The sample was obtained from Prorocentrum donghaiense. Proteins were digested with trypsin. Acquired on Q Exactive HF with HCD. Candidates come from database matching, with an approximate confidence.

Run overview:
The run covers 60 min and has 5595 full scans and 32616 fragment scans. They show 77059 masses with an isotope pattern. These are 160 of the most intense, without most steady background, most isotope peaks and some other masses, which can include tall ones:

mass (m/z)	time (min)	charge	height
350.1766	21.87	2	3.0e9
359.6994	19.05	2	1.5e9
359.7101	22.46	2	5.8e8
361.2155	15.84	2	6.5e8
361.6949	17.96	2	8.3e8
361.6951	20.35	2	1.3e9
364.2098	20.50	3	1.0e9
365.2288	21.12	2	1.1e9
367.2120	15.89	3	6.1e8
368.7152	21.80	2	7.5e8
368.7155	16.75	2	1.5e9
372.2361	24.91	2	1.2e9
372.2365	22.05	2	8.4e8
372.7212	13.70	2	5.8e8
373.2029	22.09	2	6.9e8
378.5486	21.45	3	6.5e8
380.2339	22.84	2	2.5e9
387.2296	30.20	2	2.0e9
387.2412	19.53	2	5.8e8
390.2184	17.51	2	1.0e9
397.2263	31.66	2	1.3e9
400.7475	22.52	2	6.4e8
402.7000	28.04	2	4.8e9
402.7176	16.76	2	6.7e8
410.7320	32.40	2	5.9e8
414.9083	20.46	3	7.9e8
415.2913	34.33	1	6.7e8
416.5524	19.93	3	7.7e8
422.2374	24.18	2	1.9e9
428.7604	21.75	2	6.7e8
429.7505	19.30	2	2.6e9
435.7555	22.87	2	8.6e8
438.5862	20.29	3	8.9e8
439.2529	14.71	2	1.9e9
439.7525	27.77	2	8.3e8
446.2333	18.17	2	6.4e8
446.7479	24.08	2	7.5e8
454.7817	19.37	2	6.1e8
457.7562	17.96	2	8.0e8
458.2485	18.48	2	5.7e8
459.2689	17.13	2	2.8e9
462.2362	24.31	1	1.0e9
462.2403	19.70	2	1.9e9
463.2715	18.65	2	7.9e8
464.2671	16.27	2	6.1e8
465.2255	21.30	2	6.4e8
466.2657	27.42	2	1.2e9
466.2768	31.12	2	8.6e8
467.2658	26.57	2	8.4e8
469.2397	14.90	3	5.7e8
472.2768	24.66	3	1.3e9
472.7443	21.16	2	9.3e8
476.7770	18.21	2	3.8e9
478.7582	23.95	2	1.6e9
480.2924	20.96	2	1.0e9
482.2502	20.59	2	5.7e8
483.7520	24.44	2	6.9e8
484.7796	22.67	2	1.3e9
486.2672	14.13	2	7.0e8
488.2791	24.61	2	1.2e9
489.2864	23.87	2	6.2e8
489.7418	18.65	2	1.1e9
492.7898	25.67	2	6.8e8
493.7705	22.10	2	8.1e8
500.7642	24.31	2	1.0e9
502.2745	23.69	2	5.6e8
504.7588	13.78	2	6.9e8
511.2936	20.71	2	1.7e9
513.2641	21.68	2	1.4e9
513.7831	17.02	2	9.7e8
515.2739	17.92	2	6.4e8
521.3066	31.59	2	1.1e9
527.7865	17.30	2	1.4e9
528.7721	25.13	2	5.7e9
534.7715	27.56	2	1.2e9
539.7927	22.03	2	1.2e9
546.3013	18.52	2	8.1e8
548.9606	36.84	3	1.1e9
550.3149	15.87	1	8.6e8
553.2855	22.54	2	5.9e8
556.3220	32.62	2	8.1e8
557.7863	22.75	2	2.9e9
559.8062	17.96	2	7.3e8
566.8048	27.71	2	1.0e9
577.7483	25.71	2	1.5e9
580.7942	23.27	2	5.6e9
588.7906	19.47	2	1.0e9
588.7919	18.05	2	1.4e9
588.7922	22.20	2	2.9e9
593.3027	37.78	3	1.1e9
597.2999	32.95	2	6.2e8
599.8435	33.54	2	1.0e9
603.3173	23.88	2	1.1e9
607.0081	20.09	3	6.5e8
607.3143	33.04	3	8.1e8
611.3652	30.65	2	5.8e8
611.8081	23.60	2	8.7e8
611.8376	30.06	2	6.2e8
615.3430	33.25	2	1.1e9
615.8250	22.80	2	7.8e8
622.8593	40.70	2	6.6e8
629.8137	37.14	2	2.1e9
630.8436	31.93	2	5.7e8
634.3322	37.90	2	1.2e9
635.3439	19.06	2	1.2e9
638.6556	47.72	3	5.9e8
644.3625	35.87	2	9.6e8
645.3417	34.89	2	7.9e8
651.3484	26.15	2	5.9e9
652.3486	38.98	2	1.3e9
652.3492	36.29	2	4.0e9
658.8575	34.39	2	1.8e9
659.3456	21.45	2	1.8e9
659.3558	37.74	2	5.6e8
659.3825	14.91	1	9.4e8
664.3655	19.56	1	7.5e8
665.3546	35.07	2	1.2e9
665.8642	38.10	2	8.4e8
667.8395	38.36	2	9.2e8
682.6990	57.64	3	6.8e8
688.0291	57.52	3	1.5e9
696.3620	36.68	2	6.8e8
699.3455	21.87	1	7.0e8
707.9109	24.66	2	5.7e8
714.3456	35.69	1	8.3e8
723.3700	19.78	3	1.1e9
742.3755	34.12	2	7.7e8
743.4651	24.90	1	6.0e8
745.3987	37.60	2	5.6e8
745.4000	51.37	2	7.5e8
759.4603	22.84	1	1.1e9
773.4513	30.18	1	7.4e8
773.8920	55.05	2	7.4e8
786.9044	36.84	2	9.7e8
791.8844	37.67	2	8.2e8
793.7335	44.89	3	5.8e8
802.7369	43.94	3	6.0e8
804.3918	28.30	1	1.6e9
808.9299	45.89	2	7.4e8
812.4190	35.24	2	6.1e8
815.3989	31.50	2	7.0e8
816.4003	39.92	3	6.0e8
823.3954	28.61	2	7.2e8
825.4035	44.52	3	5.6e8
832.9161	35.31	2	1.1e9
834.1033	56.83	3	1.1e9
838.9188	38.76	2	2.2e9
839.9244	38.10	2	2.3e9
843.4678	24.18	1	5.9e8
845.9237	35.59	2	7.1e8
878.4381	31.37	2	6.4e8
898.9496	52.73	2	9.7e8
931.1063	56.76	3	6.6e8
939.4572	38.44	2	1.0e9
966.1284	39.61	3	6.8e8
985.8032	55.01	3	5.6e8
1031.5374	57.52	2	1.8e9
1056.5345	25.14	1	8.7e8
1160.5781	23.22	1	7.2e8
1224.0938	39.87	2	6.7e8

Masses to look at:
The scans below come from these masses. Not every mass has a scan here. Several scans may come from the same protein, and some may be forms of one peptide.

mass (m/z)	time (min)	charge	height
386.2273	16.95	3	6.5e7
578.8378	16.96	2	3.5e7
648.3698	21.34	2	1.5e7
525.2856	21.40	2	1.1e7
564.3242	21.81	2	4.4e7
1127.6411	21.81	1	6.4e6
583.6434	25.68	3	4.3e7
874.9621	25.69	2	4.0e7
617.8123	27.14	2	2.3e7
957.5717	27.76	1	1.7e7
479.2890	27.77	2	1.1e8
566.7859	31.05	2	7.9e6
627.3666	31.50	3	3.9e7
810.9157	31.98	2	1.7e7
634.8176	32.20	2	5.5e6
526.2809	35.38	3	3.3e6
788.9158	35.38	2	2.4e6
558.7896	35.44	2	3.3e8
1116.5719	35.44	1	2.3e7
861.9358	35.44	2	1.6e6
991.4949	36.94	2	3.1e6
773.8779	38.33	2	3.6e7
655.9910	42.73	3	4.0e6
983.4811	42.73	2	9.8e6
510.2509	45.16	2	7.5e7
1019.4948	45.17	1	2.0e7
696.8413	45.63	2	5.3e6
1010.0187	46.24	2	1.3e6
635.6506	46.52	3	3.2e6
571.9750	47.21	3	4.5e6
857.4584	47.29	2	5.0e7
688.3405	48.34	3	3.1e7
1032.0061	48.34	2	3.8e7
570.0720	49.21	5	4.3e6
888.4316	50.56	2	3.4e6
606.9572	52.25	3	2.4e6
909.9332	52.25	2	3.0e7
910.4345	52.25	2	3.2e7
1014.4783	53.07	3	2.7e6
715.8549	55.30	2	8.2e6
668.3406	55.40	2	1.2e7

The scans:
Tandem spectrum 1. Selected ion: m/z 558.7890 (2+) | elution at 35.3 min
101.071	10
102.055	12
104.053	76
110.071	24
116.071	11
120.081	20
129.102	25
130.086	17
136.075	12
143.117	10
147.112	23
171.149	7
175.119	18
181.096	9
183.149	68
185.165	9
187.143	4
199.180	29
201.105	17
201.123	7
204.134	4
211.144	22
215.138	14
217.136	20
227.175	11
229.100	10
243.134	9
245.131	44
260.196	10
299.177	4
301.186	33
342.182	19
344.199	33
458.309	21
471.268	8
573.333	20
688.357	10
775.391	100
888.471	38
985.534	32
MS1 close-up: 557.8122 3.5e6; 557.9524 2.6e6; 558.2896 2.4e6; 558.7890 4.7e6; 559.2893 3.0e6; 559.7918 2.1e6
Peak labels:
imm M 104.053
y1 175.119
int(PI-CO) 183.149
int(LL-CO) 199.180
a2 201.105
int(IS) 201.123
int(PI) 211.144
int(LL) 227.175
b2 229.100
b3 342.182
y4 458.309
y5 573.333
y6 688.357
y7 775.391
y8 888.471
y9 985.534
Peptide matches:
#1 MPISDDLLGR - confident
Protein: Vacuolar proton pump subunit B (PCOR1329_LOCUS85538, A0ABN9YG72, Prorocentrum cordatum)

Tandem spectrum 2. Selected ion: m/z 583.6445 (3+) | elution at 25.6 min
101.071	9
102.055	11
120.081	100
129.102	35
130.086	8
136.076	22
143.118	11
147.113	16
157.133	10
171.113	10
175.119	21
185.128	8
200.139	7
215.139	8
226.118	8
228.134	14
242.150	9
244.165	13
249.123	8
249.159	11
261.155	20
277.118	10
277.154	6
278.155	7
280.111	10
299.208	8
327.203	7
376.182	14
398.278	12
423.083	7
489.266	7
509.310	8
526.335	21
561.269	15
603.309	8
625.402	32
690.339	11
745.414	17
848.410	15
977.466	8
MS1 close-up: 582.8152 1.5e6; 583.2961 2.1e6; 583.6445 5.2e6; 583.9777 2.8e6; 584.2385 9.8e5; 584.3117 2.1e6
Peak labels:
imm Q 101.071
imm E 102.055
imm F 120.081
y1-H2O 129.102
y1-NH3 130.086
int(AV-CO) 143.118
y1 147.113
int(AV) 171.113
b2 200.139
int(VQ) 228.134
int(FE-CO) 249.123
y2 261.155
int(FE) 277.118
b3 299.208
int(VVQ) 327.203
y3 376.182
b4 398.278
y4 489.266
b5-NH3 509.310
b5 526.335
y5 603.309
b6 625.402
y6 690.339
y8 848.410
Peptide matches:
#1 KAVVQVFEGTSNIDNK - confident
Protein: Vacuolar proton pump subunit B (PCOR1329_LOCUS85538, A0ABN9YG72, Prorocentrum cordatum)

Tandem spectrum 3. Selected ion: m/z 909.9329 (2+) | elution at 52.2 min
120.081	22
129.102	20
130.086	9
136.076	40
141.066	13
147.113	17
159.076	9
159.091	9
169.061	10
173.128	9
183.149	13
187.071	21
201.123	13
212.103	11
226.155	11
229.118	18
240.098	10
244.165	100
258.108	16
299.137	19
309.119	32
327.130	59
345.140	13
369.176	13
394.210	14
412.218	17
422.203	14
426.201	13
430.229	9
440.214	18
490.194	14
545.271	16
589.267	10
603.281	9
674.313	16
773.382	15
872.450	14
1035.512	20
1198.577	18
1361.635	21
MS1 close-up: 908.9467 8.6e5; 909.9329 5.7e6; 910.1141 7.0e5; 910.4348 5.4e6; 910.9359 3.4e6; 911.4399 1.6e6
Peak labels:
y1-H2O 129.102
y1-NH3 130.086
imm Y 136.076
y1 147.113
a2 159.076
imm W 159.091
b2-H2O 169.061
int(SI-CO) 173.128
b2 187.071
int(SI) 201.123
y2-H2O 226.155
int(VE) 229.118
b3-H2O 240.098
y2 244.165
b3 258.108
b4-H2O 327.130
b4 345.140
int(YYV) 426.201
b5-H2O 440.214
int(YYY) 490.194
y4 545.271
int(YYYV) 589.267
b6-H2O 603.281
y5 674.313
y6 773.382
y7 872.450
y8 1035.512
y9 1198.577
y10 1361.635
Peptide matches:
#1 EGASIYYYVVEWDPK - confident
Protein: Nucleoside-diphosphate kinase (PCOR1329_LOCUS18876, A0ABN9RCM9, Prorocentrum cordatum)

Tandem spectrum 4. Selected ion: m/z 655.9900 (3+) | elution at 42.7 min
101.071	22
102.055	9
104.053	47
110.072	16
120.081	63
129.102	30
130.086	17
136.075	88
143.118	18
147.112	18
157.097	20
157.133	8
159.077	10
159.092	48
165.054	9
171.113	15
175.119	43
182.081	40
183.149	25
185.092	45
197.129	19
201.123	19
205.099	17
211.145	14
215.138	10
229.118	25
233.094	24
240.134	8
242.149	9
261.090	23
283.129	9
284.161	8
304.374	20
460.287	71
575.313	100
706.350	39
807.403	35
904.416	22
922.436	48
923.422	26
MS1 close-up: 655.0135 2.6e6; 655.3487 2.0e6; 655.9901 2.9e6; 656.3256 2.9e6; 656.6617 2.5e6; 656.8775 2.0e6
Peak labels:
imm Q 101.071
a1 102.055
imm M 104.053
int(GI-CO) 143.118
int(TG) 159.077
int(GI) 171.113
y1 175.119
int(IS) 201.123
int(ID) 229.118
a2 233.094
int(IQ) 242.149
b2 261.090
y4 460.287
y5 575.313
y6 706.350
y7 807.403
y8-H2O 904.416
y8 922.436
Peptide matches:
#1 EMIQTGISAIDTMN(+0.98)SVVR - probable
Protein: Vacuolar proton pump subunit B (PCOR1329_LOCUS85538, A0ABN9YG72, Prorocentrum cordatum)

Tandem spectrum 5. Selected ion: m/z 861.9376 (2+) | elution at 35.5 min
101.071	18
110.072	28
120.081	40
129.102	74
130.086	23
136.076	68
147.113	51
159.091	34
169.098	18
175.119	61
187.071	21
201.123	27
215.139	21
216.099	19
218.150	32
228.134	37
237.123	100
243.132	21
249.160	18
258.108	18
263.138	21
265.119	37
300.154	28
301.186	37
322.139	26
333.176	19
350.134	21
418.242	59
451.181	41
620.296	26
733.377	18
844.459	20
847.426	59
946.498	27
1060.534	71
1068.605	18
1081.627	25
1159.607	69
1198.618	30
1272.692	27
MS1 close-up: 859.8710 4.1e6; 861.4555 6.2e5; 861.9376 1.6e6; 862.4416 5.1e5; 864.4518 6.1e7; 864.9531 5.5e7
Peak labels:
imm Y 136.076
y1 175.119
int(GE) 187.071
int(LS) 201.123
int(EI-CO) 215.139
int(NL) 228.134
a2 237.123
int(EI) 243.132
b2 265.119
int(GEI) 300.154
b3 322.139
int(YGE) 350.134
y4 418.242
b4 451.181
y6 620.296
y7 733.377
y8 847.426
y9 946.498
y10 1060.534
y11 1159.607
y12 1272.692
Peptide matches:
#1 TYGEIVNVNLSDGSVR - confident
Protein: Vacuolar proton pump subunit B (PCOR1329_LOCUS85538, A0ABN9YG72, Prorocentrum cordatum)

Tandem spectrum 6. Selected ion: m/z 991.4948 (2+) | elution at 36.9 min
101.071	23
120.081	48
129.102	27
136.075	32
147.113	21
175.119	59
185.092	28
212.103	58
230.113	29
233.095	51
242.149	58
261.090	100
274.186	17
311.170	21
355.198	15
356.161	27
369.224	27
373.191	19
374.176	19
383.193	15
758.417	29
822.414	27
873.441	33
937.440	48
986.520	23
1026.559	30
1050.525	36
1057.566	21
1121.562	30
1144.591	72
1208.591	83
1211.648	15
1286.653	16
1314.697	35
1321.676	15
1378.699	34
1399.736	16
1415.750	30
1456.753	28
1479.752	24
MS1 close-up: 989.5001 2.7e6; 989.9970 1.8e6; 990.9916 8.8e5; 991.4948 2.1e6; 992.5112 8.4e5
Peak labels:
imm Q 101.071
y1 175.119
int(QT-H2O) 212.103
int(QT) 230.113
a2 233.095
int(IQ) 242.149
b2 261.090
y2 274.186
b3-H2O 356.161
int(MIQ) 373.191
b3 374.176
y7-CH4SO 758.417
y7 822.414
y8-CH4SO 873.441
y8 937.440
y9-CH4SO 986.520
y9 1050.525
y10-CH4SO 1057.566
y10 1121.562
y11-CH4SO 1144.591
y11 1208.591
y13-CH4SO 1314.697
y12 1321.676
y13 1378.699
y14-CH4SO 1415.750
y14 1479.752
Peptide matches:
#1 EMIQTGISAIDTM(+15.99)NSVVR via the M+1 peak - confident
Protein: Vacuolar proton pump subunit B (PCOR1329_LOCUS85538, A0ABN9YG72, Prorocentrum cordatum)

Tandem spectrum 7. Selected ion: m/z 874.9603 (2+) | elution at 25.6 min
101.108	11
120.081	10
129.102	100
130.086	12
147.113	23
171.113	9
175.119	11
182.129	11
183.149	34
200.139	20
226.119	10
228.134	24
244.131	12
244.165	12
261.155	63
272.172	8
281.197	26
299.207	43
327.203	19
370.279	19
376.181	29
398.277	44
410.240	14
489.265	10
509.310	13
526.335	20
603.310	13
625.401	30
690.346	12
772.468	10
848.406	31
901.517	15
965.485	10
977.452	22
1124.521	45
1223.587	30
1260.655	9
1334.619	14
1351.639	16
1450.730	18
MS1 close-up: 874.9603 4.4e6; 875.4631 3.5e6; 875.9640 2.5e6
Same neutral mass as scan 2, at another charge and at about the same time. Shared peaks include scan 2's b6, y1, y2, y3, y4, y5, y6 and y8.
Peak labels:
a1 101.108
imm F 120.081
y1-H2O 129.102
y1-NH3 130.086
y1 147.113
int(AV) 171.113
b2-H2O 182.129
b2 200.139
int(VQ) 228.134
y2-NH3 244.131
y2 261.155
b3-H2O 281.197
b3 299.207
int(VVQ) 327.203
a4 370.279
y3 376.181
b4 398.277
y4 489.265
b5-NH3 509.310
b5 526.335
y5 603.310
b6 625.401
y6 690.346
b7 772.468
y8 848.406
b8 901.517
y9 977.452
y10 1124.521
y11 1223.587
b12 1260.655
y12-NH3 1334.619
y12 1351.639
y13 1450.730
Peptide matches:
#1 KAVVQVFEGTSNIDNK - confident
Protein: Vacuolar proton pump subunit B (PCOR1329_LOCUS85538, A0ABN9YG72, Prorocentrum cordatum)

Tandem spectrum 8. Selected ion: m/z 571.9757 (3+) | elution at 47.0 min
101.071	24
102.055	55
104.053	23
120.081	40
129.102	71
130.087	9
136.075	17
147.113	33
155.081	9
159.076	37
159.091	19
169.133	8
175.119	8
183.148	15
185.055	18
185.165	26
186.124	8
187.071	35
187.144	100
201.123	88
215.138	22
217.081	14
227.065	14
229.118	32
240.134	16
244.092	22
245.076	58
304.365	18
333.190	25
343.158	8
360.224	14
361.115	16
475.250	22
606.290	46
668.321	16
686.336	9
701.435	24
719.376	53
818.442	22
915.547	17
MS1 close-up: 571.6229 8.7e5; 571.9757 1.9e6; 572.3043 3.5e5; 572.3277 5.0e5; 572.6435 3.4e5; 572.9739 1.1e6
Peak labels:
imm E 102.055
imm M 104.053
y1-H2O 129.102
y1-NH3 130.087
y1 147.113
a2 187.144
b2 215.138
int(GVEG) 343.158
y3 360.224
int(MDN) 361.115
y4 475.250
y5 606.290
b7-H2O 668.321
b7 686.336
y6 719.376
y7 818.442
Peptide matches:
#1 TIEGVEGPLVIMDNVK - confident
Protein: Vacuolar proton pump subunit B (PCOR1329_LOCUS85538, A0ABN9YG72, Prorocentrum cordatum)

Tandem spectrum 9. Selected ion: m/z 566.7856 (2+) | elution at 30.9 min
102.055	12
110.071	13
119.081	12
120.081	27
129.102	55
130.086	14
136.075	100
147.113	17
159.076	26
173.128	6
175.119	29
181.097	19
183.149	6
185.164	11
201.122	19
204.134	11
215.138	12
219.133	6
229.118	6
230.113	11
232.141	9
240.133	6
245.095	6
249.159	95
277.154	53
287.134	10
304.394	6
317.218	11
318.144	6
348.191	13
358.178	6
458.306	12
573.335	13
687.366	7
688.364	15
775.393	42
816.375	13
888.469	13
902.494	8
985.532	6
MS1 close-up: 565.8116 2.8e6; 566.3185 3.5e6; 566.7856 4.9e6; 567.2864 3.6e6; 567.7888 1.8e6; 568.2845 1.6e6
Compared with scan 1, this peptide measures about 15.99 Da heavier. Shared peaks include scan 1's y1, y4, y5, y6, y7, y8 and y9. Moved by the same mass: that scan's b2 to 245.095, b3 to 358.178.
Peak labels:
y1 175.119
b2-CH4SO 181.097
y2 232.141
b2 245.095
b3 358.178
y4 458.306
y5 573.335
y6 688.364
y7 775.393
y8 888.469
y9 985.532
Peptide matches:
#1 M(+15.99)PISDDLLGR - confident
Protein: Vacuolar proton pump subunit B (PCOR1329_LOCUS85538, A0ABN9YG72, Prorocentrum cordatum)

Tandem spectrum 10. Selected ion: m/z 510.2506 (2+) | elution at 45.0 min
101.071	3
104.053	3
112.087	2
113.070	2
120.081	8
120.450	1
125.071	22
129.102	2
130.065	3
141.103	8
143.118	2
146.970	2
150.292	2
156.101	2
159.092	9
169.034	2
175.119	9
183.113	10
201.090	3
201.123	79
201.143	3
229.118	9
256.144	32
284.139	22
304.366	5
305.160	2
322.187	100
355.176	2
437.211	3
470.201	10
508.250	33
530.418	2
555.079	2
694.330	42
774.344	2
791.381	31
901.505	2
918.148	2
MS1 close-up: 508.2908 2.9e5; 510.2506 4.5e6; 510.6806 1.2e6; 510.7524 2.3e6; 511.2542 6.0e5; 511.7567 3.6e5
Peak labels:
imm R-NH3 112.087
imm F 120.081
imm W 159.092
y1 175.119
a2 201.123
b2 229.118
int(PW-CO) 256.144
int(PW) 284.139
y2-NH3 305.160
y2 322.187
int(PWA) 355.176
y3 437.211
int(PWAD) 470.201
y4 508.250
y5 694.330
y6 791.381
Peptide matches:
#1 DLPWADFR - confident
Protein: Nucleoside-diphosphate kinase (PCOR1329_LOCUS18876, A0ABN9RCM9, Prorocentrum cordatum)

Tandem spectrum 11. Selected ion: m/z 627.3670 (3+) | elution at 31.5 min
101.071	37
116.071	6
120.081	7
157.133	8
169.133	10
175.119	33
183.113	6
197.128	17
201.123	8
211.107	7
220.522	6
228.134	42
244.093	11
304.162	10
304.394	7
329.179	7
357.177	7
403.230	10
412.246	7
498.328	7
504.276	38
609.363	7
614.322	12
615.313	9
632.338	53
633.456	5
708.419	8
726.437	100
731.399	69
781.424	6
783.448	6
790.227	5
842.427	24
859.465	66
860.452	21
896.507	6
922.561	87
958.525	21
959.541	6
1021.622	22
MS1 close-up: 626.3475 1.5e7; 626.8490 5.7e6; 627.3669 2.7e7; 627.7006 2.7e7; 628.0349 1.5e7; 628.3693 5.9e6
Peak labels:
imm Q 101.071
int(VP-CO) 169.133
y1 175.119
int(VP) 197.128
a2 201.123
b2-H2O 211.107
int(VQ) 228.134
y2 304.162
int(VQT) 329.179
y3 403.230
b7 2+ 412.246
int(VIK(+14.02)E(+14.02)) 498.328
y4 504.276
b5-H2O 609.363
y5-H2O 614.322
y5-NH3 615.313
y5 632.338
b6-H2O 708.419
b6 726.437
y6 731.399
y7-NH3 842.427
y7 859.465
b8 922.561
y8 958.525
b9 1021.622
Peptide matches:
#1 EVIK(+14.02)E(+14.02)VPVVQVQTVER - possible
#2 E(+14.02)VIK(+14.02)EVPVVQVQTVER - unlikely
#3 E(+14.02)VIKE(+14.02)VPVVQVQTVER - unlikely
Protein: Subtilisin (PCOR1329_LOCUS57972, A0ABN9VH42, Prorocentrum cordatum)

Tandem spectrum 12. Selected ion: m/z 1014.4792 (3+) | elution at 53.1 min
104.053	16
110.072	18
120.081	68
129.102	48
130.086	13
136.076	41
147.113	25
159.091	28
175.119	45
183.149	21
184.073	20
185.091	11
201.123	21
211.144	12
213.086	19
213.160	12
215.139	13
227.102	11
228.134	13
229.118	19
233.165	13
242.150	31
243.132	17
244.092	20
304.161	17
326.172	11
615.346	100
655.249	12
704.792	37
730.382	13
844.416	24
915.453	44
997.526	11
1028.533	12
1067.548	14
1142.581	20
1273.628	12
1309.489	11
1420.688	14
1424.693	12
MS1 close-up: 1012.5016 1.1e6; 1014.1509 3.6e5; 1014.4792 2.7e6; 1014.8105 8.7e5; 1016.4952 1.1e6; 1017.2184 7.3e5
Peak labels:
imm M 104.053
imm F 120.081
y1 175.119
int(DP-CO) 185.091
int(DP) 213.086
int(VL) 213.160
int(TI) 215.139
int(NL) 228.134
int(IE) 243.132
int(EN) 244.092
y2 304.161
y5 615.346
b12 2+ 704.792
y7 844.416
y8 915.453
y9 1028.533
y10 1142.581
y11 1273.628
y12 1420.688
Peptide matches:
#1 RDFEENGSMENVVLFMNLANDPTIER via the M+1 peak - probable
Protein: Vacuolar proton pump subunit B (PCOR1329_LOCUS85538, A0ABN9YG72, Prorocentrum cordatum)

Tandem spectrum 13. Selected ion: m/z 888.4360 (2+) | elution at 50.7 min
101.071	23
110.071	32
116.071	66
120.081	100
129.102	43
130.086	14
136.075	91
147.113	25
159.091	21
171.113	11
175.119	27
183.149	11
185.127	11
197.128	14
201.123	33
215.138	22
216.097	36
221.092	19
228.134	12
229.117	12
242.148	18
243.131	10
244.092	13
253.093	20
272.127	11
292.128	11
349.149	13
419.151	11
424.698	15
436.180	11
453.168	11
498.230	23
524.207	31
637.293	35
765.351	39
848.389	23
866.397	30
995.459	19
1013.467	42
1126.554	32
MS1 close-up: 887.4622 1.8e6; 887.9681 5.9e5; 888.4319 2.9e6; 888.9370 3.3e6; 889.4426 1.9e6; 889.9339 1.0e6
Peak labels:
imm Q 101.071
imm H 110.071
y1 116.071
imm F 120.081
imm Y 136.075
y2-H2O 197.128
int(IS) 201.123
y2 215.138
int(SQ) 216.097
int(YG) 221.092
int(LQ) 242.148
b2 253.093
int(QY) 292.128
int(QYG) 349.149
b8-H2O 2+ 424.698
int(SQYG) 436.180
b4 453.168
b9-H2O 2+ 498.230
b8-H2O 848.389
b8 866.397
b9-H2O 995.459
b9 1013.467
b10 1126.554
Peptide matches:
#1 HDEATLQAFISQYGVP - probable
Protein: Uncharacterized protein (PCOR1329_LOCUS84073, A0ABN9YC71, Prorocentrum cordatum)

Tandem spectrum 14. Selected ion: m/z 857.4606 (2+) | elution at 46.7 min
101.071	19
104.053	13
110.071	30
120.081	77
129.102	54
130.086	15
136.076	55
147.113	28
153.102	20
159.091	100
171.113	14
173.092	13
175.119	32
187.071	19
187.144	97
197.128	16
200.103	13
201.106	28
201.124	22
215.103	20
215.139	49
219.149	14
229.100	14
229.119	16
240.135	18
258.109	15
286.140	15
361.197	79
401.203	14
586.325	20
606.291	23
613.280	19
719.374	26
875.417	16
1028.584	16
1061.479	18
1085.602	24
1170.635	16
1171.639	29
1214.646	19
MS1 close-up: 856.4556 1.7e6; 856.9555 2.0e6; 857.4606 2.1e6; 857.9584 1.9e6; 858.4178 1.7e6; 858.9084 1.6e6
The same neutral mass as scan 8, at another charge and at about the same time. The peaks in common include that scan's b2, y1, y5 and y6.
Peak labels:
imm M 104.053
y1-H2O 129.102
y1-NH3 130.086
y1 147.113
a2 187.144
b2-H2O 197.128
b2 215.139
int(EGV) 286.140
b4 401.203
y5 606.291
y6 719.374
y9 1028.584
y10 1085.602
y11 1214.646
Peptide matches:
#1 TIEGVEGPLVIMDNVK - confident
Protein: Vacuolar proton pump subunit B (PCOR1329_LOCUS85538, A0ABN9YG72, Prorocentrum cordatum)

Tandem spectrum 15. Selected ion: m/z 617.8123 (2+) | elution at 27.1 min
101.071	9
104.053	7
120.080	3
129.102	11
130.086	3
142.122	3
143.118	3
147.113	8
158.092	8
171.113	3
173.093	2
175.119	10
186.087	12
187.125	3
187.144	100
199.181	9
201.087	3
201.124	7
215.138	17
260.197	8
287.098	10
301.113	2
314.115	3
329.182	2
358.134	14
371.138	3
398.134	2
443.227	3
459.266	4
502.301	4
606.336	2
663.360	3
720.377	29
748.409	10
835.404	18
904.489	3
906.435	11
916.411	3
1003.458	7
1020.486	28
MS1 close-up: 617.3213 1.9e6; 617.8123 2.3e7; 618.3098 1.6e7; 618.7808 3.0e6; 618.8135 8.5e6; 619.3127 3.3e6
Peak labels:
imm F 120.080
y1-NH3 158.092
y1 175.119
int(NA) 186.087
a2 187.144
b2 215.138
int(NAD) 301.113
b3 329.182
int(NADG) 358.134
y4 459.266
y5 606.336
y6 663.360
y7 720.377
y8 835.404
y9 906.435
y10-NH3 1003.458
y10 1020.486
Peptide matches:
#1 TINADGGFGNIR - confident
Protein: Uncharacterized protein (PCOR1329_LOCUS66883, A0ABN9WJL4, Prorocentrum cordatum)

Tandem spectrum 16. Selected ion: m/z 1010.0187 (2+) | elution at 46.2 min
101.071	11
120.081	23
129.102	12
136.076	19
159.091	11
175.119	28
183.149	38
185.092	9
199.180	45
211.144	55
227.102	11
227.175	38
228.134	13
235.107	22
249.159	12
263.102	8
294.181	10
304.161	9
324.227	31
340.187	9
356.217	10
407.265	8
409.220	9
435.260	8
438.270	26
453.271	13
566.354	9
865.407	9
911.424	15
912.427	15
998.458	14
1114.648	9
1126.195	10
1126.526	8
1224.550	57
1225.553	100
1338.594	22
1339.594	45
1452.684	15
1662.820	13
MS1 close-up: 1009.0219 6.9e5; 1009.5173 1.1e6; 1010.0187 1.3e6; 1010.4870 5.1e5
Peak labels:
imm F 120.081
imm Y 136.076
y1 175.119
int(PL-CO) 183.149
int(SP) 185.092
a2 199.180
int(PL) 211.144
int(EP) 227.102
b2 227.175
int(YA) 235.107
int(PLL) 324.227
int(IEP) 340.187
b3 356.217
y3 409.220
b4-H2O 435.260
b4 453.271
b5 566.354
y7 911.424
y7 M+1 912.427
y8 998.458
y10 1224.550
y10 M+1 1225.553
y11 1339.594
y12 1452.684
y14 1662.820
Peptide matches:
#1 LIEPLLN(+0.98)PESPEFEYAR via the M+1 peak - likely
#2 LIEPLLNPESPEFEYAR via the M+2 peak - unlikely
Protein: Branchpoint-bridging protein (PCOR1329_LOCUS64210, A0ABN9W5B5, Prorocentrum cordatum)

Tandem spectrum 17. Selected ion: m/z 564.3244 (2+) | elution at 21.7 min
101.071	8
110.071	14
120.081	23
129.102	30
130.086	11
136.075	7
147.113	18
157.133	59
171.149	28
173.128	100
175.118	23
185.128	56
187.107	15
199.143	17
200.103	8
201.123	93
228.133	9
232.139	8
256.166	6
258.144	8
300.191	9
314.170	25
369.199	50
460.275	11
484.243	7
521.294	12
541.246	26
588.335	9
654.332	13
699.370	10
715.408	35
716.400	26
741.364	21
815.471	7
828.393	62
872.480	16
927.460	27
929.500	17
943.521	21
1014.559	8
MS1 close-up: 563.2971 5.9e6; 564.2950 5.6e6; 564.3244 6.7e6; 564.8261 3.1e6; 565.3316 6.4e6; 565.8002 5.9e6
Peak labels:
imm Q 101.071
y1-H2O 129.102
y1-NH3 130.086
y1 147.113
a2 157.133
b2 185.128
int(AAG) 200.103
int(AGV) 228.133
b3 256.166
y2-H2O 258.144
int(AIE) 314.170
y4 460.275
y5 588.335
y6-NH3 699.370
y6 716.400
y7 815.471
y8 872.480
y9 943.521
y10 1014.559
Peptide matches:
#1 LAAGVQQAIEK - confident
Protein: (d)CMP kinase (PCOR1329_LOCUS81062, A0ABN9XYW6, Prorocentrum cordatum)

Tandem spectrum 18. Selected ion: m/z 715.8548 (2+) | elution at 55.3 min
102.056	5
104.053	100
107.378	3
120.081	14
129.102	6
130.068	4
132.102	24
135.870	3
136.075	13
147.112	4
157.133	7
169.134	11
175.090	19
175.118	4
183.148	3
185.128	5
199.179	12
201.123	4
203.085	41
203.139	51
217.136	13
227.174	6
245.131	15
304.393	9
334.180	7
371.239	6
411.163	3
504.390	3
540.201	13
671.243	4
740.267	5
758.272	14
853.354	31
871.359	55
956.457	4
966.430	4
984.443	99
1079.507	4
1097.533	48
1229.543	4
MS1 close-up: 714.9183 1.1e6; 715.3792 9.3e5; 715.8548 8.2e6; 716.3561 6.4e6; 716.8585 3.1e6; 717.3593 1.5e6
Peak labels:
imm E 102.056
imm M 104.053
y1 132.102
int(MA-CO) 175.090
y2-H2O 185.128
int(LL-CO) 199.179
int(SL) 201.123
int(MA) 203.085
y2 203.139
int(LM-CO) 217.136
int(LL) 227.174
int(LM) 245.131
y3 334.180
b4 411.163
b5 540.201
b6 671.243
b7-H2O 740.267
b7 758.272
b8-H2O 853.354
b8 871.359
b9-H2O 966.430
b9 984.443
b10-H2O 1079.507
b10 1097.533
Peptide matches:
#1 TGDHEMSLLLMAL - confident
Protein: Fructose-1,6-bisphosphatase, cytosolic (PCOR1329_LOCUS31369, A0ABN9SPK8, Prorocentrum cordatum)

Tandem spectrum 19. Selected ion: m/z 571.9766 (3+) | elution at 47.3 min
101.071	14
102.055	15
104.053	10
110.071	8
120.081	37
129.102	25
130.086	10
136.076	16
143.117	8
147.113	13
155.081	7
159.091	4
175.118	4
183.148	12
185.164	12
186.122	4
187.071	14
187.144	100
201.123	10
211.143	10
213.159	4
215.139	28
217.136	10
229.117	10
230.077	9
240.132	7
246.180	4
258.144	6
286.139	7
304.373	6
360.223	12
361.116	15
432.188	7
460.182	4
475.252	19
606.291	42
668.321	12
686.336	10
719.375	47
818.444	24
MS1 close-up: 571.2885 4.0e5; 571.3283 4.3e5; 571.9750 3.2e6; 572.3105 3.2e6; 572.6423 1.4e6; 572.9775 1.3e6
Same neutral mass as scan 14, in a different charge state. Shared peaks include that scan's b2, y1, y5 and y6.
Peak labels:
imm E 102.055
imm M 104.053
y1-H2O 129.102
y1-NH3 130.086
y1 147.113
int(GP) 155.081
int(PL-CO) 183.148
int(LV-CO) 185.164
int(EG) 187.071
a2 187.144
int(VE-CO) 201.123
int(PL) 211.143
int(LV) 213.159
b2 215.139
int(VE) 229.117
int(DN) 230.077
y2 246.180
int(EGV) 286.139
y3 360.223
int(MDN) 361.116
y4 475.252
y5 606.291
b7-H2O 668.321
b7 686.336
y6 719.375
y7 818.444
Peptide matches:
#1 TIEGVEGPLVIMDNVK - confident
Protein: Vacuolar proton pump subunit B (PCOR1329_LOCUS85538, A0ABN9YG72, Prorocentrum cordatum)

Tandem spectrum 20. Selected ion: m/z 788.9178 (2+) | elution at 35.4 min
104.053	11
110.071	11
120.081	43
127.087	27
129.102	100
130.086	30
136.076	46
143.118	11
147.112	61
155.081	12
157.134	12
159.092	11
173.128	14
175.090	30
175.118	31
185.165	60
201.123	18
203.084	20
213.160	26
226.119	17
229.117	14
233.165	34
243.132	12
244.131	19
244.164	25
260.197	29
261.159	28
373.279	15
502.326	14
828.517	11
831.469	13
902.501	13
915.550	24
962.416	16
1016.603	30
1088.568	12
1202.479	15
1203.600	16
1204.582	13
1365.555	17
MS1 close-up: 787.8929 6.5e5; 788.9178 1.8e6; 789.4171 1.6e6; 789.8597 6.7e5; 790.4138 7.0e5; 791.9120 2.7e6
Peak labels:
imm M 104.053
y1-H2O 129.102
y1-NH3 130.086
y1 147.112
a2 175.090
b2 203.084
y2 260.197
y3 373.279
y4 502.326
y8 828.517
y9 915.550
b10 962.416
y10 1016.603
Peptide matches:
#1 AMDDKTSGGVIELLK - confident
Protein: a variant or close relative of (d)CMP kinase (PCOR1329_LOCUS81062, A0ABN9XYW6, Prorocentrum cordatum)

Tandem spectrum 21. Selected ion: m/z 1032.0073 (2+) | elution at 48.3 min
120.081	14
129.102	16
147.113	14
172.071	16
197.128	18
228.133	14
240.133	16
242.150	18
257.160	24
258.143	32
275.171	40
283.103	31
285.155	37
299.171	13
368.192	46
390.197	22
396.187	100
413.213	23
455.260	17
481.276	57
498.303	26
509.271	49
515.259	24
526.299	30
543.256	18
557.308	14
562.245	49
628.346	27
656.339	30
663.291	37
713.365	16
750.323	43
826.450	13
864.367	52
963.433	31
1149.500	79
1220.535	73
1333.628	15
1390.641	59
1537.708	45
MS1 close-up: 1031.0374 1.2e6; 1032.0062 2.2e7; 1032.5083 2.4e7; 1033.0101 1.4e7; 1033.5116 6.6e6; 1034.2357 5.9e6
Peak labels:
imm F 120.081
y1-H2O 129.102
y1 147.113
int(GN) 172.071
int(NL) 228.133
b3 242.150
y2-H2O 257.160
y2-NH3 258.143
y2 275.171
int(IGN) 285.155
b4 299.171
y3 390.197
b5-NH3 396.187
b5 413.213
a6 498.303
b6-NH3 509.271
b6 526.299
y5 562.245
b7-NH3 656.339
y6 663.291
b8-NH3 713.365
y7 750.323
b9-NH3 826.450
y8 864.367
y9 963.433
y11 1149.500
y12 1220.535
y13 1333.628
y14 1390.641
y15 1537.708
Peptide matches:
#1 AGIGNLFGLAGEVNSTGDDQK - confident
Protein: Fructose-1,6-bisphosphatase, cytosolic (PCOR1329_LOCUS31369, A0ABN9SPK8, Prorocentrum cordatum)

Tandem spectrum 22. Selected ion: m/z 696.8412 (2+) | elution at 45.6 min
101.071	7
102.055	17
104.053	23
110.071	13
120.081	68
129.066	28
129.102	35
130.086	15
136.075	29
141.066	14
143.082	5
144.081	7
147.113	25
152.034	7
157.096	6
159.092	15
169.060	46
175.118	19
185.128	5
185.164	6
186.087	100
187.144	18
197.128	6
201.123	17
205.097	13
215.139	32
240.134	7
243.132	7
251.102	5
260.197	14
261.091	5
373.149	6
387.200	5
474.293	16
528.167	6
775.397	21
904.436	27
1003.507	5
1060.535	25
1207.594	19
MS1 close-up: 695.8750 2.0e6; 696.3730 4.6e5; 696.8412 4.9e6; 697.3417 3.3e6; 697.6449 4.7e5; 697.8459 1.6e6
Peak labels:
imm Q 101.071
imm E 102.055
imm F 120.081
y1-H2O 129.102
y1-NH3 130.086
y1 147.113
int(GV) 157.096
imm W 159.092
b2-NH3 169.060
b2 186.087
int(FG) 205.097
y2 260.197
b4-NH3 373.149
y4 474.293
y6 775.397
y7 904.436
y8 1003.507
y9 1060.535
y10 1207.594
Peptide matches:
#1 GQFGVEWDDVLK - confident
Protein: Nucleoside-diphosphate kinase (PCOR1329_LOCUS18876, A0ABN9RCM9, Prorocentrum cordatum)

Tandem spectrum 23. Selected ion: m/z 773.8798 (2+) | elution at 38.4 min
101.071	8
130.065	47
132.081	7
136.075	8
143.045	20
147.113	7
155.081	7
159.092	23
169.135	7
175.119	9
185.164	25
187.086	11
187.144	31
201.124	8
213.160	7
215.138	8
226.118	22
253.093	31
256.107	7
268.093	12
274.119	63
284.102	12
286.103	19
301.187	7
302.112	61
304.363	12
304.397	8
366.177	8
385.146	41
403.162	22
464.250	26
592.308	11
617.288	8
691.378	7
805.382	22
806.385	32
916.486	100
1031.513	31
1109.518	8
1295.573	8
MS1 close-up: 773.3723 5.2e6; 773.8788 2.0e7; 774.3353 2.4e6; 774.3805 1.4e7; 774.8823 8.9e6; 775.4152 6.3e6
Peak labels:
imm Q 101.071
imm Y 136.075
y1 147.113
int(GP) 155.081
imm W 159.092
int(TL-CO) 187.144
int(TL) 215.138
int(PQ) 226.118
a2 274.119
b2-H2O 284.102
y3 301.187
b2 302.112
b3-H2O 385.146
b3 403.162
y4 464.250
y5 592.308
y6 691.378
y8 916.486
y9 1031.513
Peptide matches:
#1 DWTLDPQVQYGPK - confident
Protein: Nucleoside-diphosphate kinase (PCOR1329_LOCUS18876, A0ABN9RCM9, Prorocentrum cordatum)

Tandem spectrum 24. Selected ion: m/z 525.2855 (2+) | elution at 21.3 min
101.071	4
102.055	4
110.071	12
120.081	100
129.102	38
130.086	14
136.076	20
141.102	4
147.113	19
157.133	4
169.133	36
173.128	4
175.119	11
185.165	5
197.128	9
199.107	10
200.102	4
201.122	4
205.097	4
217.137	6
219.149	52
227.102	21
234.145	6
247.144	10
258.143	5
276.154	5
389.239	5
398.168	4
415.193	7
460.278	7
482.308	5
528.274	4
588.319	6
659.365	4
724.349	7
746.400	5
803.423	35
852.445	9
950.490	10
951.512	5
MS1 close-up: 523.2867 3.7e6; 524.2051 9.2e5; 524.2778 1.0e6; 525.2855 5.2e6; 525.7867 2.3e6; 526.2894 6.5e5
Peak labels:
imm Q 101.071
imm E 102.055
imm F 120.081
y1-H2O 129.102
y1-NH3 130.086
y1 147.113
int(AQ) 200.102
int(FG) 205.097
a2 219.149
b2 247.144
y2-H2O 258.143
y2 276.154
y3 389.239
y4 460.278
y6 659.365
y7 746.400
y8 803.423
y9 950.490
Peptide matches:
#1 VFGSAQAIEK - confident
Protein: K Homology domain-containing protein (PCOR1329_LOCUS65216, A0ABN9W9C3, Prorocentrum cordatum)

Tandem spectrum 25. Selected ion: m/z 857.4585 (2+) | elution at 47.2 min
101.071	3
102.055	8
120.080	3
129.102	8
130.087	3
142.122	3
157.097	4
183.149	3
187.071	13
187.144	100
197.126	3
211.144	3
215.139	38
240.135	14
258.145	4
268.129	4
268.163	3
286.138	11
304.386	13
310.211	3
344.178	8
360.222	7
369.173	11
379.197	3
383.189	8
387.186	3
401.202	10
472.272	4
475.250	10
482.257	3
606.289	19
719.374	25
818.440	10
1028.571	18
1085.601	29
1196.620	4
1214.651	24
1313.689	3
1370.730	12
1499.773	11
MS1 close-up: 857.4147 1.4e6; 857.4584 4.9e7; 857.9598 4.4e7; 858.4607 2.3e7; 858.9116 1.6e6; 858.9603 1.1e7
Same neutral mass as scan 8, at another charge and at about the same time. Shared peaks include that scan's b2, y3, y4, y5, y6 and y7.
Peak labels:
imm E 102.055
y1-H2O 129.102
y1-NH3 130.087
int(GV) 157.097
int(PL-CO) 183.149
int(EG) 187.071
a2 187.144
b2-H2O 197.126
int(PL) 211.144
b2 215.139
int(EGV-H2O) 268.129
int(GPL) 268.163
int(EGV) 286.138
int(PLV) 310.211
b3 344.178
y3 360.222
b4-H2O 383.189
b4 401.202
y4 475.250
b5-H2O 482.257
y5 606.289
y6 719.374
y7 818.440
y9 1028.571
y10 1085.601
y11-H2O 1196.620
y11 1214.651
y13 1370.730
y14 1499.773
Peptide matches:
#1 TIEGVEGPLVIMDNVK - confident
Protein: Vacuolar proton pump subunit B (PCOR1329_LOCUS85538, A0ABN9YG72, Prorocentrum cordatum)

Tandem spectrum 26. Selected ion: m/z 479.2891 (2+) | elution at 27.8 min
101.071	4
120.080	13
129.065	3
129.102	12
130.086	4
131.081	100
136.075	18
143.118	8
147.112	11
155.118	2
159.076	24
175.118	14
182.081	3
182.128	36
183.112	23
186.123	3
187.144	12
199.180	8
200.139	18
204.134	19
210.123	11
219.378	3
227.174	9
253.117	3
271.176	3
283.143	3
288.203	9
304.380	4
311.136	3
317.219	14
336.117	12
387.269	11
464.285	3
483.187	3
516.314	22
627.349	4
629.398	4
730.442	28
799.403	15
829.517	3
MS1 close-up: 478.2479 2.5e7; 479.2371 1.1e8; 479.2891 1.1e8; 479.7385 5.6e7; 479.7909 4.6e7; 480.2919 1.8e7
Peak labels:
a1 101.071
y1 175.118
a2 200.139
b2-H2O 210.123
y2-NH3 271.176
y2 288.203
y3 387.269
y4 516.314
y5 629.398
y6 730.442
y7 829.517
Peptide matches:
#1 QVTIEVIR - confident
Protein: Uncharacterized protein (PCOR1329_LOCUS29477, A0ABN9SG11, Prorocentrum cordatum)

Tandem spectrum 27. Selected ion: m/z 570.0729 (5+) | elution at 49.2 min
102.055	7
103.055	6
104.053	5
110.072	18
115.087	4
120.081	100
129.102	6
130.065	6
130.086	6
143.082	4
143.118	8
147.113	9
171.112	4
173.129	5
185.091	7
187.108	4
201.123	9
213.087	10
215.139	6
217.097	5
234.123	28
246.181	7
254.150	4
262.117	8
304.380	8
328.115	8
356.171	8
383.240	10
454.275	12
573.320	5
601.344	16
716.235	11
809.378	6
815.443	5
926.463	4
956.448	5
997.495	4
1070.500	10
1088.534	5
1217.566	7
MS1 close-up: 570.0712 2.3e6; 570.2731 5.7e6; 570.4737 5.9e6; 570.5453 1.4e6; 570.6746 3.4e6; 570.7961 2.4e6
Peak labels:
imm E 102.055
imm H 110.072
imm F 120.081
y1-H2O 129.102
y1-NH3 130.086
y1 147.113
int(PD-CO) 185.091
y5 3+ 201.123
int(PD) 213.087
int(IT) 215.139
a2 234.123
y2 246.181
b2 262.117
int(PDD) 328.115
int(FAH) 356.171
y3 383.240
y4 454.275
y5 601.344
b6 809.378
y7 815.443
y8-H2O 926.463
b9 1070.500
y10 1088.534
b10 1217.566
Peptide matches:
#1 NFFE(+14.02)EKGFGFITPDDGSEDVFAHVK - unlikely
#2 NFFEE(+14.02)KGFGFITPDDGSEDVFAHVK - unlikely
#3 NFFEEK(+14.02)GFGFITPDDGSEDVFAHVK - unlikely
Protein: CSD domain-containing protein (PCOR1329_LOCUS77444, A0ABN9XJR3, Prorocentrum cordatum), if the peptide is right

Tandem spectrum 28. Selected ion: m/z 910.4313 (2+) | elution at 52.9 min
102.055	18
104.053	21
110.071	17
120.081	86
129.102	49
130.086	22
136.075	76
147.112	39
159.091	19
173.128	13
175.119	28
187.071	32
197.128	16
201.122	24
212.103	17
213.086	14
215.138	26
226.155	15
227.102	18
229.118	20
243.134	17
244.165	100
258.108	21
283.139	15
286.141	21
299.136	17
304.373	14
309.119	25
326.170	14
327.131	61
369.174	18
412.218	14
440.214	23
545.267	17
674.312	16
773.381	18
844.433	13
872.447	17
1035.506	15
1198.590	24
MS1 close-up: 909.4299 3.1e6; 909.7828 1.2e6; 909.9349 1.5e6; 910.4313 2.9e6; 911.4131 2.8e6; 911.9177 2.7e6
Peak labels:
a1 102.055
y1-H2O 129.102
y1-NH3 130.086
imm Y 136.075
y1 147.112
imm W 159.091
int(SI-CO) 173.128
b2 187.071
int(SI) 201.122
int(DP) 213.086
y2-H2O 226.155
int(VE) 229.118
y2 244.165
b3 258.108
b4-H2O 327.131
b5-H2O 440.214
y4 545.267
y5 674.312
y6 773.381
y7 872.447
y8 1035.506
Peptide matches:
#1 EGASIYYYVVEWDPK via the M+1 peak - confident
Protein: Nucleoside-diphosphate kinase (PCOR1329_LOCUS18876, A0ABN9RCM9, Prorocentrum cordatum)

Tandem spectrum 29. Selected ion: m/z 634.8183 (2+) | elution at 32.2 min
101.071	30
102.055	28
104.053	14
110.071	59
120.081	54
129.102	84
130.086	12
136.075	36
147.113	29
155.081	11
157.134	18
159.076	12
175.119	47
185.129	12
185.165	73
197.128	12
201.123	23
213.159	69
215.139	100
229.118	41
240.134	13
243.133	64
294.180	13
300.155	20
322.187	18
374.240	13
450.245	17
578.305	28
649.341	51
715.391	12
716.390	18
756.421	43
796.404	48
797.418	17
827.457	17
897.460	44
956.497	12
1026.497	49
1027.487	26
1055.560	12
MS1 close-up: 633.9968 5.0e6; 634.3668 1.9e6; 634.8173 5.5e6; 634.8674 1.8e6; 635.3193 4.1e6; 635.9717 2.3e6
Peak labels:
imm Q 101.071
imm E 102.055
imm F 120.081
y1 175.119
a2 215.139
b2 243.133
y2 322.187
y3 450.245
y4 578.305
y5 649.341
y6 796.404
y7 897.460
y8 1026.497
Peptide matches:
#1 LEETFAQQFR - confident
Protein: RAP domain-containing protein (PCOR1329_LOCUS49663, A0ABN9UP32, Prorocentrum cordatum)

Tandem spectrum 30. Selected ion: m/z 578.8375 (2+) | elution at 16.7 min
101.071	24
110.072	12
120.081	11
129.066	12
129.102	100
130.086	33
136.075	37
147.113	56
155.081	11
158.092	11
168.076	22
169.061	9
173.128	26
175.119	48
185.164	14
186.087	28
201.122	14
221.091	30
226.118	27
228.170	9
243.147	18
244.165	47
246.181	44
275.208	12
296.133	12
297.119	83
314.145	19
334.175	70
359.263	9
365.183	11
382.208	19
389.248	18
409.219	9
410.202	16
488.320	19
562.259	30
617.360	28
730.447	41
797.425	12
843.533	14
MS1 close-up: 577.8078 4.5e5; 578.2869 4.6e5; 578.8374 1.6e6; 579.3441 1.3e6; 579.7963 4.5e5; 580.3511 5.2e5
Peak labels:
a1 101.071
y1-H2O 129.102
y1-NH3 130.086
y1 147.113
a2 158.092
b2-H2O 168.076
b2-NH3 169.061
b2 186.087
int(NK) 243.147
y2 275.208
b3-H2O 296.133
b3-NH3 297.119
b3 314.145
y3 389.248
b4-H2O 409.219
b4-NH3 410.202
y4 488.320
y5 617.360
y6 730.447
y7 843.533
Peptide matches:
#1 QGQILEVNKK - confident
Protein: Vacuolar proton pump subunit B (PCOR1329_LOCUS85538, A0ABN9YG72, Prorocentrum cordatum)

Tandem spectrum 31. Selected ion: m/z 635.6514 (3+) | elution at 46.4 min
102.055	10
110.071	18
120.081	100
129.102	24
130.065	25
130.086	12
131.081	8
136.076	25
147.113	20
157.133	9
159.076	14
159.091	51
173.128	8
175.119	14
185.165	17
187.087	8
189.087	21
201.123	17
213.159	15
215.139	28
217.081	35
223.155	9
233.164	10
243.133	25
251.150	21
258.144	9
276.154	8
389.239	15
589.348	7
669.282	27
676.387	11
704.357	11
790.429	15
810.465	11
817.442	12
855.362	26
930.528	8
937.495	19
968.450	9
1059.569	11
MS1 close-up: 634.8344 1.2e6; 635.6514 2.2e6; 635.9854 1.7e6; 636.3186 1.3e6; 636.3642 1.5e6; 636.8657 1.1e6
Peak labels: no assignments
Peptide matches: unidentified

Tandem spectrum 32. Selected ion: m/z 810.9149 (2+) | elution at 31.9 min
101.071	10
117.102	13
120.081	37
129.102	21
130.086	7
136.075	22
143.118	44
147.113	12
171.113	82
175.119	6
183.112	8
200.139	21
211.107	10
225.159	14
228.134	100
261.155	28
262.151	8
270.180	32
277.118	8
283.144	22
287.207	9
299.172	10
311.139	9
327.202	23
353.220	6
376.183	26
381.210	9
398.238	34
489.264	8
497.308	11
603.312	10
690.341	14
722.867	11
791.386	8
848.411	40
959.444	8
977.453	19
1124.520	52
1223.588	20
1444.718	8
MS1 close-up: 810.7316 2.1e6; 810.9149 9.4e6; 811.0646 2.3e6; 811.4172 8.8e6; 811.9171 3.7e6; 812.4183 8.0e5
Against scan 7, the neutral mass is about 128.09 Da lighter. Recurring here: that scan's y3, y4, y5, y6, y8, y9, y10 and y11. Shifted by that mass: scan 7's b3 to 171.113 (b2 here), b4 to 270.180 (b3 here), b5 to 398.238 (b4 here), b6 to 497.308 (b5 here).
Peak labels:
imm Q 101.071
imm F 120.081
y1-H2O 129.102
y1-NH3 130.086
a2 143.118
y1 147.113
b2 171.113
int(VQ-CO) 200.139
int(VQ) 228.134
y2 261.155
b3 270.180
int(FE) 277.118
int(VVQ) 327.202
y3 376.183
b4-NH3 381.210
b4 398.238
y4 489.264
b5 497.308
y5 603.312
y6 690.341
y7 791.386
y8 848.411
y9-H2O 959.444
y9 977.453
y10 1124.520
y11 1223.588
Peptide matches:
#1 AVVQVFEGTSNIDNK - confident
Protein: Vacuolar proton pump subunit B (PCOR1329_LOCUS85538, A0ABN9YG72, Prorocentrum cordatum)

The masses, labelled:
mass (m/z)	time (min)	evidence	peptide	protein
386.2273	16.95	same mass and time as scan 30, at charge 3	QGQILEVNKK	Vacuolar proton pump subunit B (A0ABN9YG72)
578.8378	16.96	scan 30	QGQILEVNKK	Vacuolar proton pump subunit B (A0ABN9YG72)
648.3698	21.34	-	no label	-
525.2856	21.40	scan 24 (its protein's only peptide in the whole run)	VFGSAQAIEK	K Homology domain-containing protein (A0ABN9W9C3) (rests on one peptide)
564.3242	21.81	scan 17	LAAGVQQAIEK	(d)CMP kinase (A0ABN9XYW6)
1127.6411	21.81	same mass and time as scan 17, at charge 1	LAAGVQQAIEK	(d)CMP kinase (A0ABN9XYW6)
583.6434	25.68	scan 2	KAVVQVFEGTSNIDNK	Vacuolar proton pump subunit B (A0ABN9YG72)
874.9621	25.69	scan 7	KAVVQVFEGTSNIDNK	Vacuolar proton pump subunit B (A0ABN9YG72)
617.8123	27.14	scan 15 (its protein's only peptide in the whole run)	TINADGGFGNIR	Uncharacterized protein (A0ABN9WJL4) (rests on one peptide)
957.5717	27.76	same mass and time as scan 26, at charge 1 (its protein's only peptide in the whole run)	QVTIEVIR	Uncharacterized protein (A0ABN9SG11) (rests on one peptide)
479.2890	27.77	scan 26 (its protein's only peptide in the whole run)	QVTIEVIR	Uncharacterized protein (A0ABN9SG11) (rests on one peptide)
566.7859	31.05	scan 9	M(+15.99)PISDDLLGR	Vacuolar proton pump subunit B (A0ABN9YG72)
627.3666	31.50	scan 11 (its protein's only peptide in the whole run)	EVIK(+14.02)E(+14.02)VPVVQVQTVER (site uncertain)	Subtilisin (A0ABN9VH42) (rests on one peptide)
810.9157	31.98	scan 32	AVVQVFEGTSNIDNK	Vacuolar proton pump subunit B (A0ABN9YG72)
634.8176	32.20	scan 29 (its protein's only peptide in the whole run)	LEETFAQQFR	RAP domain-containing protein (A0ABN9UP32) (rests on one peptide)
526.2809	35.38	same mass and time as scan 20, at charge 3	AMDDKTSGGVIELLK	a variant or close relative of (d)CMP kinase (A0ABN9XYW6)
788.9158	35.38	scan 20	AMDDKTSGGVIELLK	a variant or close relative of (d)CMP kinase (A0ABN9XYW6)
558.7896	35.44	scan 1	MPISDDLLGR	Vacuolar proton pump subunit B (A0ABN9YG72)
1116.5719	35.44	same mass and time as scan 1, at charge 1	MPISDDLLGR	Vacuolar proton pump subunit B (A0ABN9YG72)
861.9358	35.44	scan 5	TYGEIVNVNLSDGSVR	Vacuolar proton pump subunit B (A0ABN9YG72)
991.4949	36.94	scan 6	EMIQTGISAIDTM(+15.99)NSVVR via the M+1 peak	Vacuolar proton pump subunit B (A0ABN9YG72)
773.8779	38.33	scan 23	DWTLDPQVQYGPK	Nucleoside-diphosphate kinase (A0ABN9RCM9)
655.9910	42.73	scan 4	EMIQTGISAIDTMN(+0.98)SVVR	Vacuolar proton pump subunit B (A0ABN9YG72)
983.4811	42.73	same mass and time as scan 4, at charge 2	EMIQTGISAIDTMN(+0.98)SVVR	Vacuolar proton pump subunit B (A0ABN9YG72)
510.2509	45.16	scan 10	DLPWADFR	Nucleoside-diphosphate kinase (A0ABN9RCM9)
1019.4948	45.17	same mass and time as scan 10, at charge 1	DLPWADFR	Nucleoside-diphosphate kinase (A0ABN9RCM9)
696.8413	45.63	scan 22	GQFGVEWDDVLK	Nucleoside-diphosphate kinase (A0ABN9RCM9)
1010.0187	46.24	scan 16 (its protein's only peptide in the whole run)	LIEPLLN(+0.98)PESPEFEYAR via the M+1 peak (uncertain)	Branchpoint-bridging protein (A0ABN9W5B5) (rests on one peptide)
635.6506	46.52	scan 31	no label	-
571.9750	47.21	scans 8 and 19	TIEGVEGPLVIMDNVK	Vacuolar proton pump subunit B (A0ABN9YG72)
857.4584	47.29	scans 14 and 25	TIEGVEGPLVIMDNVK	Vacuolar proton pump subunit B (A0ABN9YG72)
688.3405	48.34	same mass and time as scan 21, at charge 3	AGIGNLFGLAGEVNSTGDDQK	Fructose-1,6-bisphosphatase, cytosolic (A0ABN9SPK8)
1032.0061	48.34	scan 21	AGIGNLFGLAGEVNSTGDDQK	Fructose-1,6-bisphosphatase, cytosolic (A0ABN9SPK8)
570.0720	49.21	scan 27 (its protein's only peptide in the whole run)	NFFE(+14.02)EKGFGFITPDDGSEDVFAHVK (only a guess)	CSD domain-containing protein (A0ABN9XJR3), if the peptide is right (rests on one peptide)
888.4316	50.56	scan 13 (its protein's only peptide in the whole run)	HDEATLQAFISQYGVP	Uncharacterized protein (A0ABN9YC71) (rests on one peptide)
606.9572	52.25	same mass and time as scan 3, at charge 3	EGASIYYYVVEWDPK	Nucleoside-diphosphate kinase (A0ABN9RCM9)
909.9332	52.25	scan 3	EGASIYYYVVEWDPK	Nucleoside-diphosphate kinase (A0ABN9RCM9)
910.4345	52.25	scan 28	EGASIYYYVVEWDPK via the M+1 peak	Nucleoside-diphosphate kinase (A0ABN9RCM9)
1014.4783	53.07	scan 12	RDFEENGSMENVVLFMNLANDPTIER via the M+1 peak	Vacuolar proton pump subunit B (A0ABN9YG72)
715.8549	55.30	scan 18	TGDHEMSLLLMAL	Fructose-1,6-bisphosphatase, cytosolic (A0ABN9SPK8)
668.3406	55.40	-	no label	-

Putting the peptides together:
- Scans 1, 2, 4, 5, 6, 7, 8, 9, 12, 14, 19, 25, 30 and 32: 8 peptides of Vacuolar proton pump subunit B (PCOR1329_LOCUS85538, A0ABN9YG72, Prorocentrum cordatum). These scans cover residues 24-39, 42-83, 96-105, 143-160 and 220-245 of its 493 residues.
- Scans 3, 10, 22, 23 and 28: 4 peptides of Nucleoside-diphosphate kinase (PCOR1329_LOCUS18876, A0ABN9RCM9, Prorocentrum cordatum). These scans cover residues 79-90, 161-183 and 266-278 of its 529 residues.
- Scans 17 and 20: 2 peptides of (d)CMP kinase (PCOR1329_LOCUS81062, A0ABN9XYW6, Prorocentrum cordatum) or of its close relatives.
- Scans 18 and 21: 2 peptides of Fructose-1,6-bisphosphatase, cytosolic (PCOR1329_LOCUS31369, A0ABN9SPK8, Prorocentrum cordatum). These scans cover residues 36-48 and 62-82 of its 1209 residues.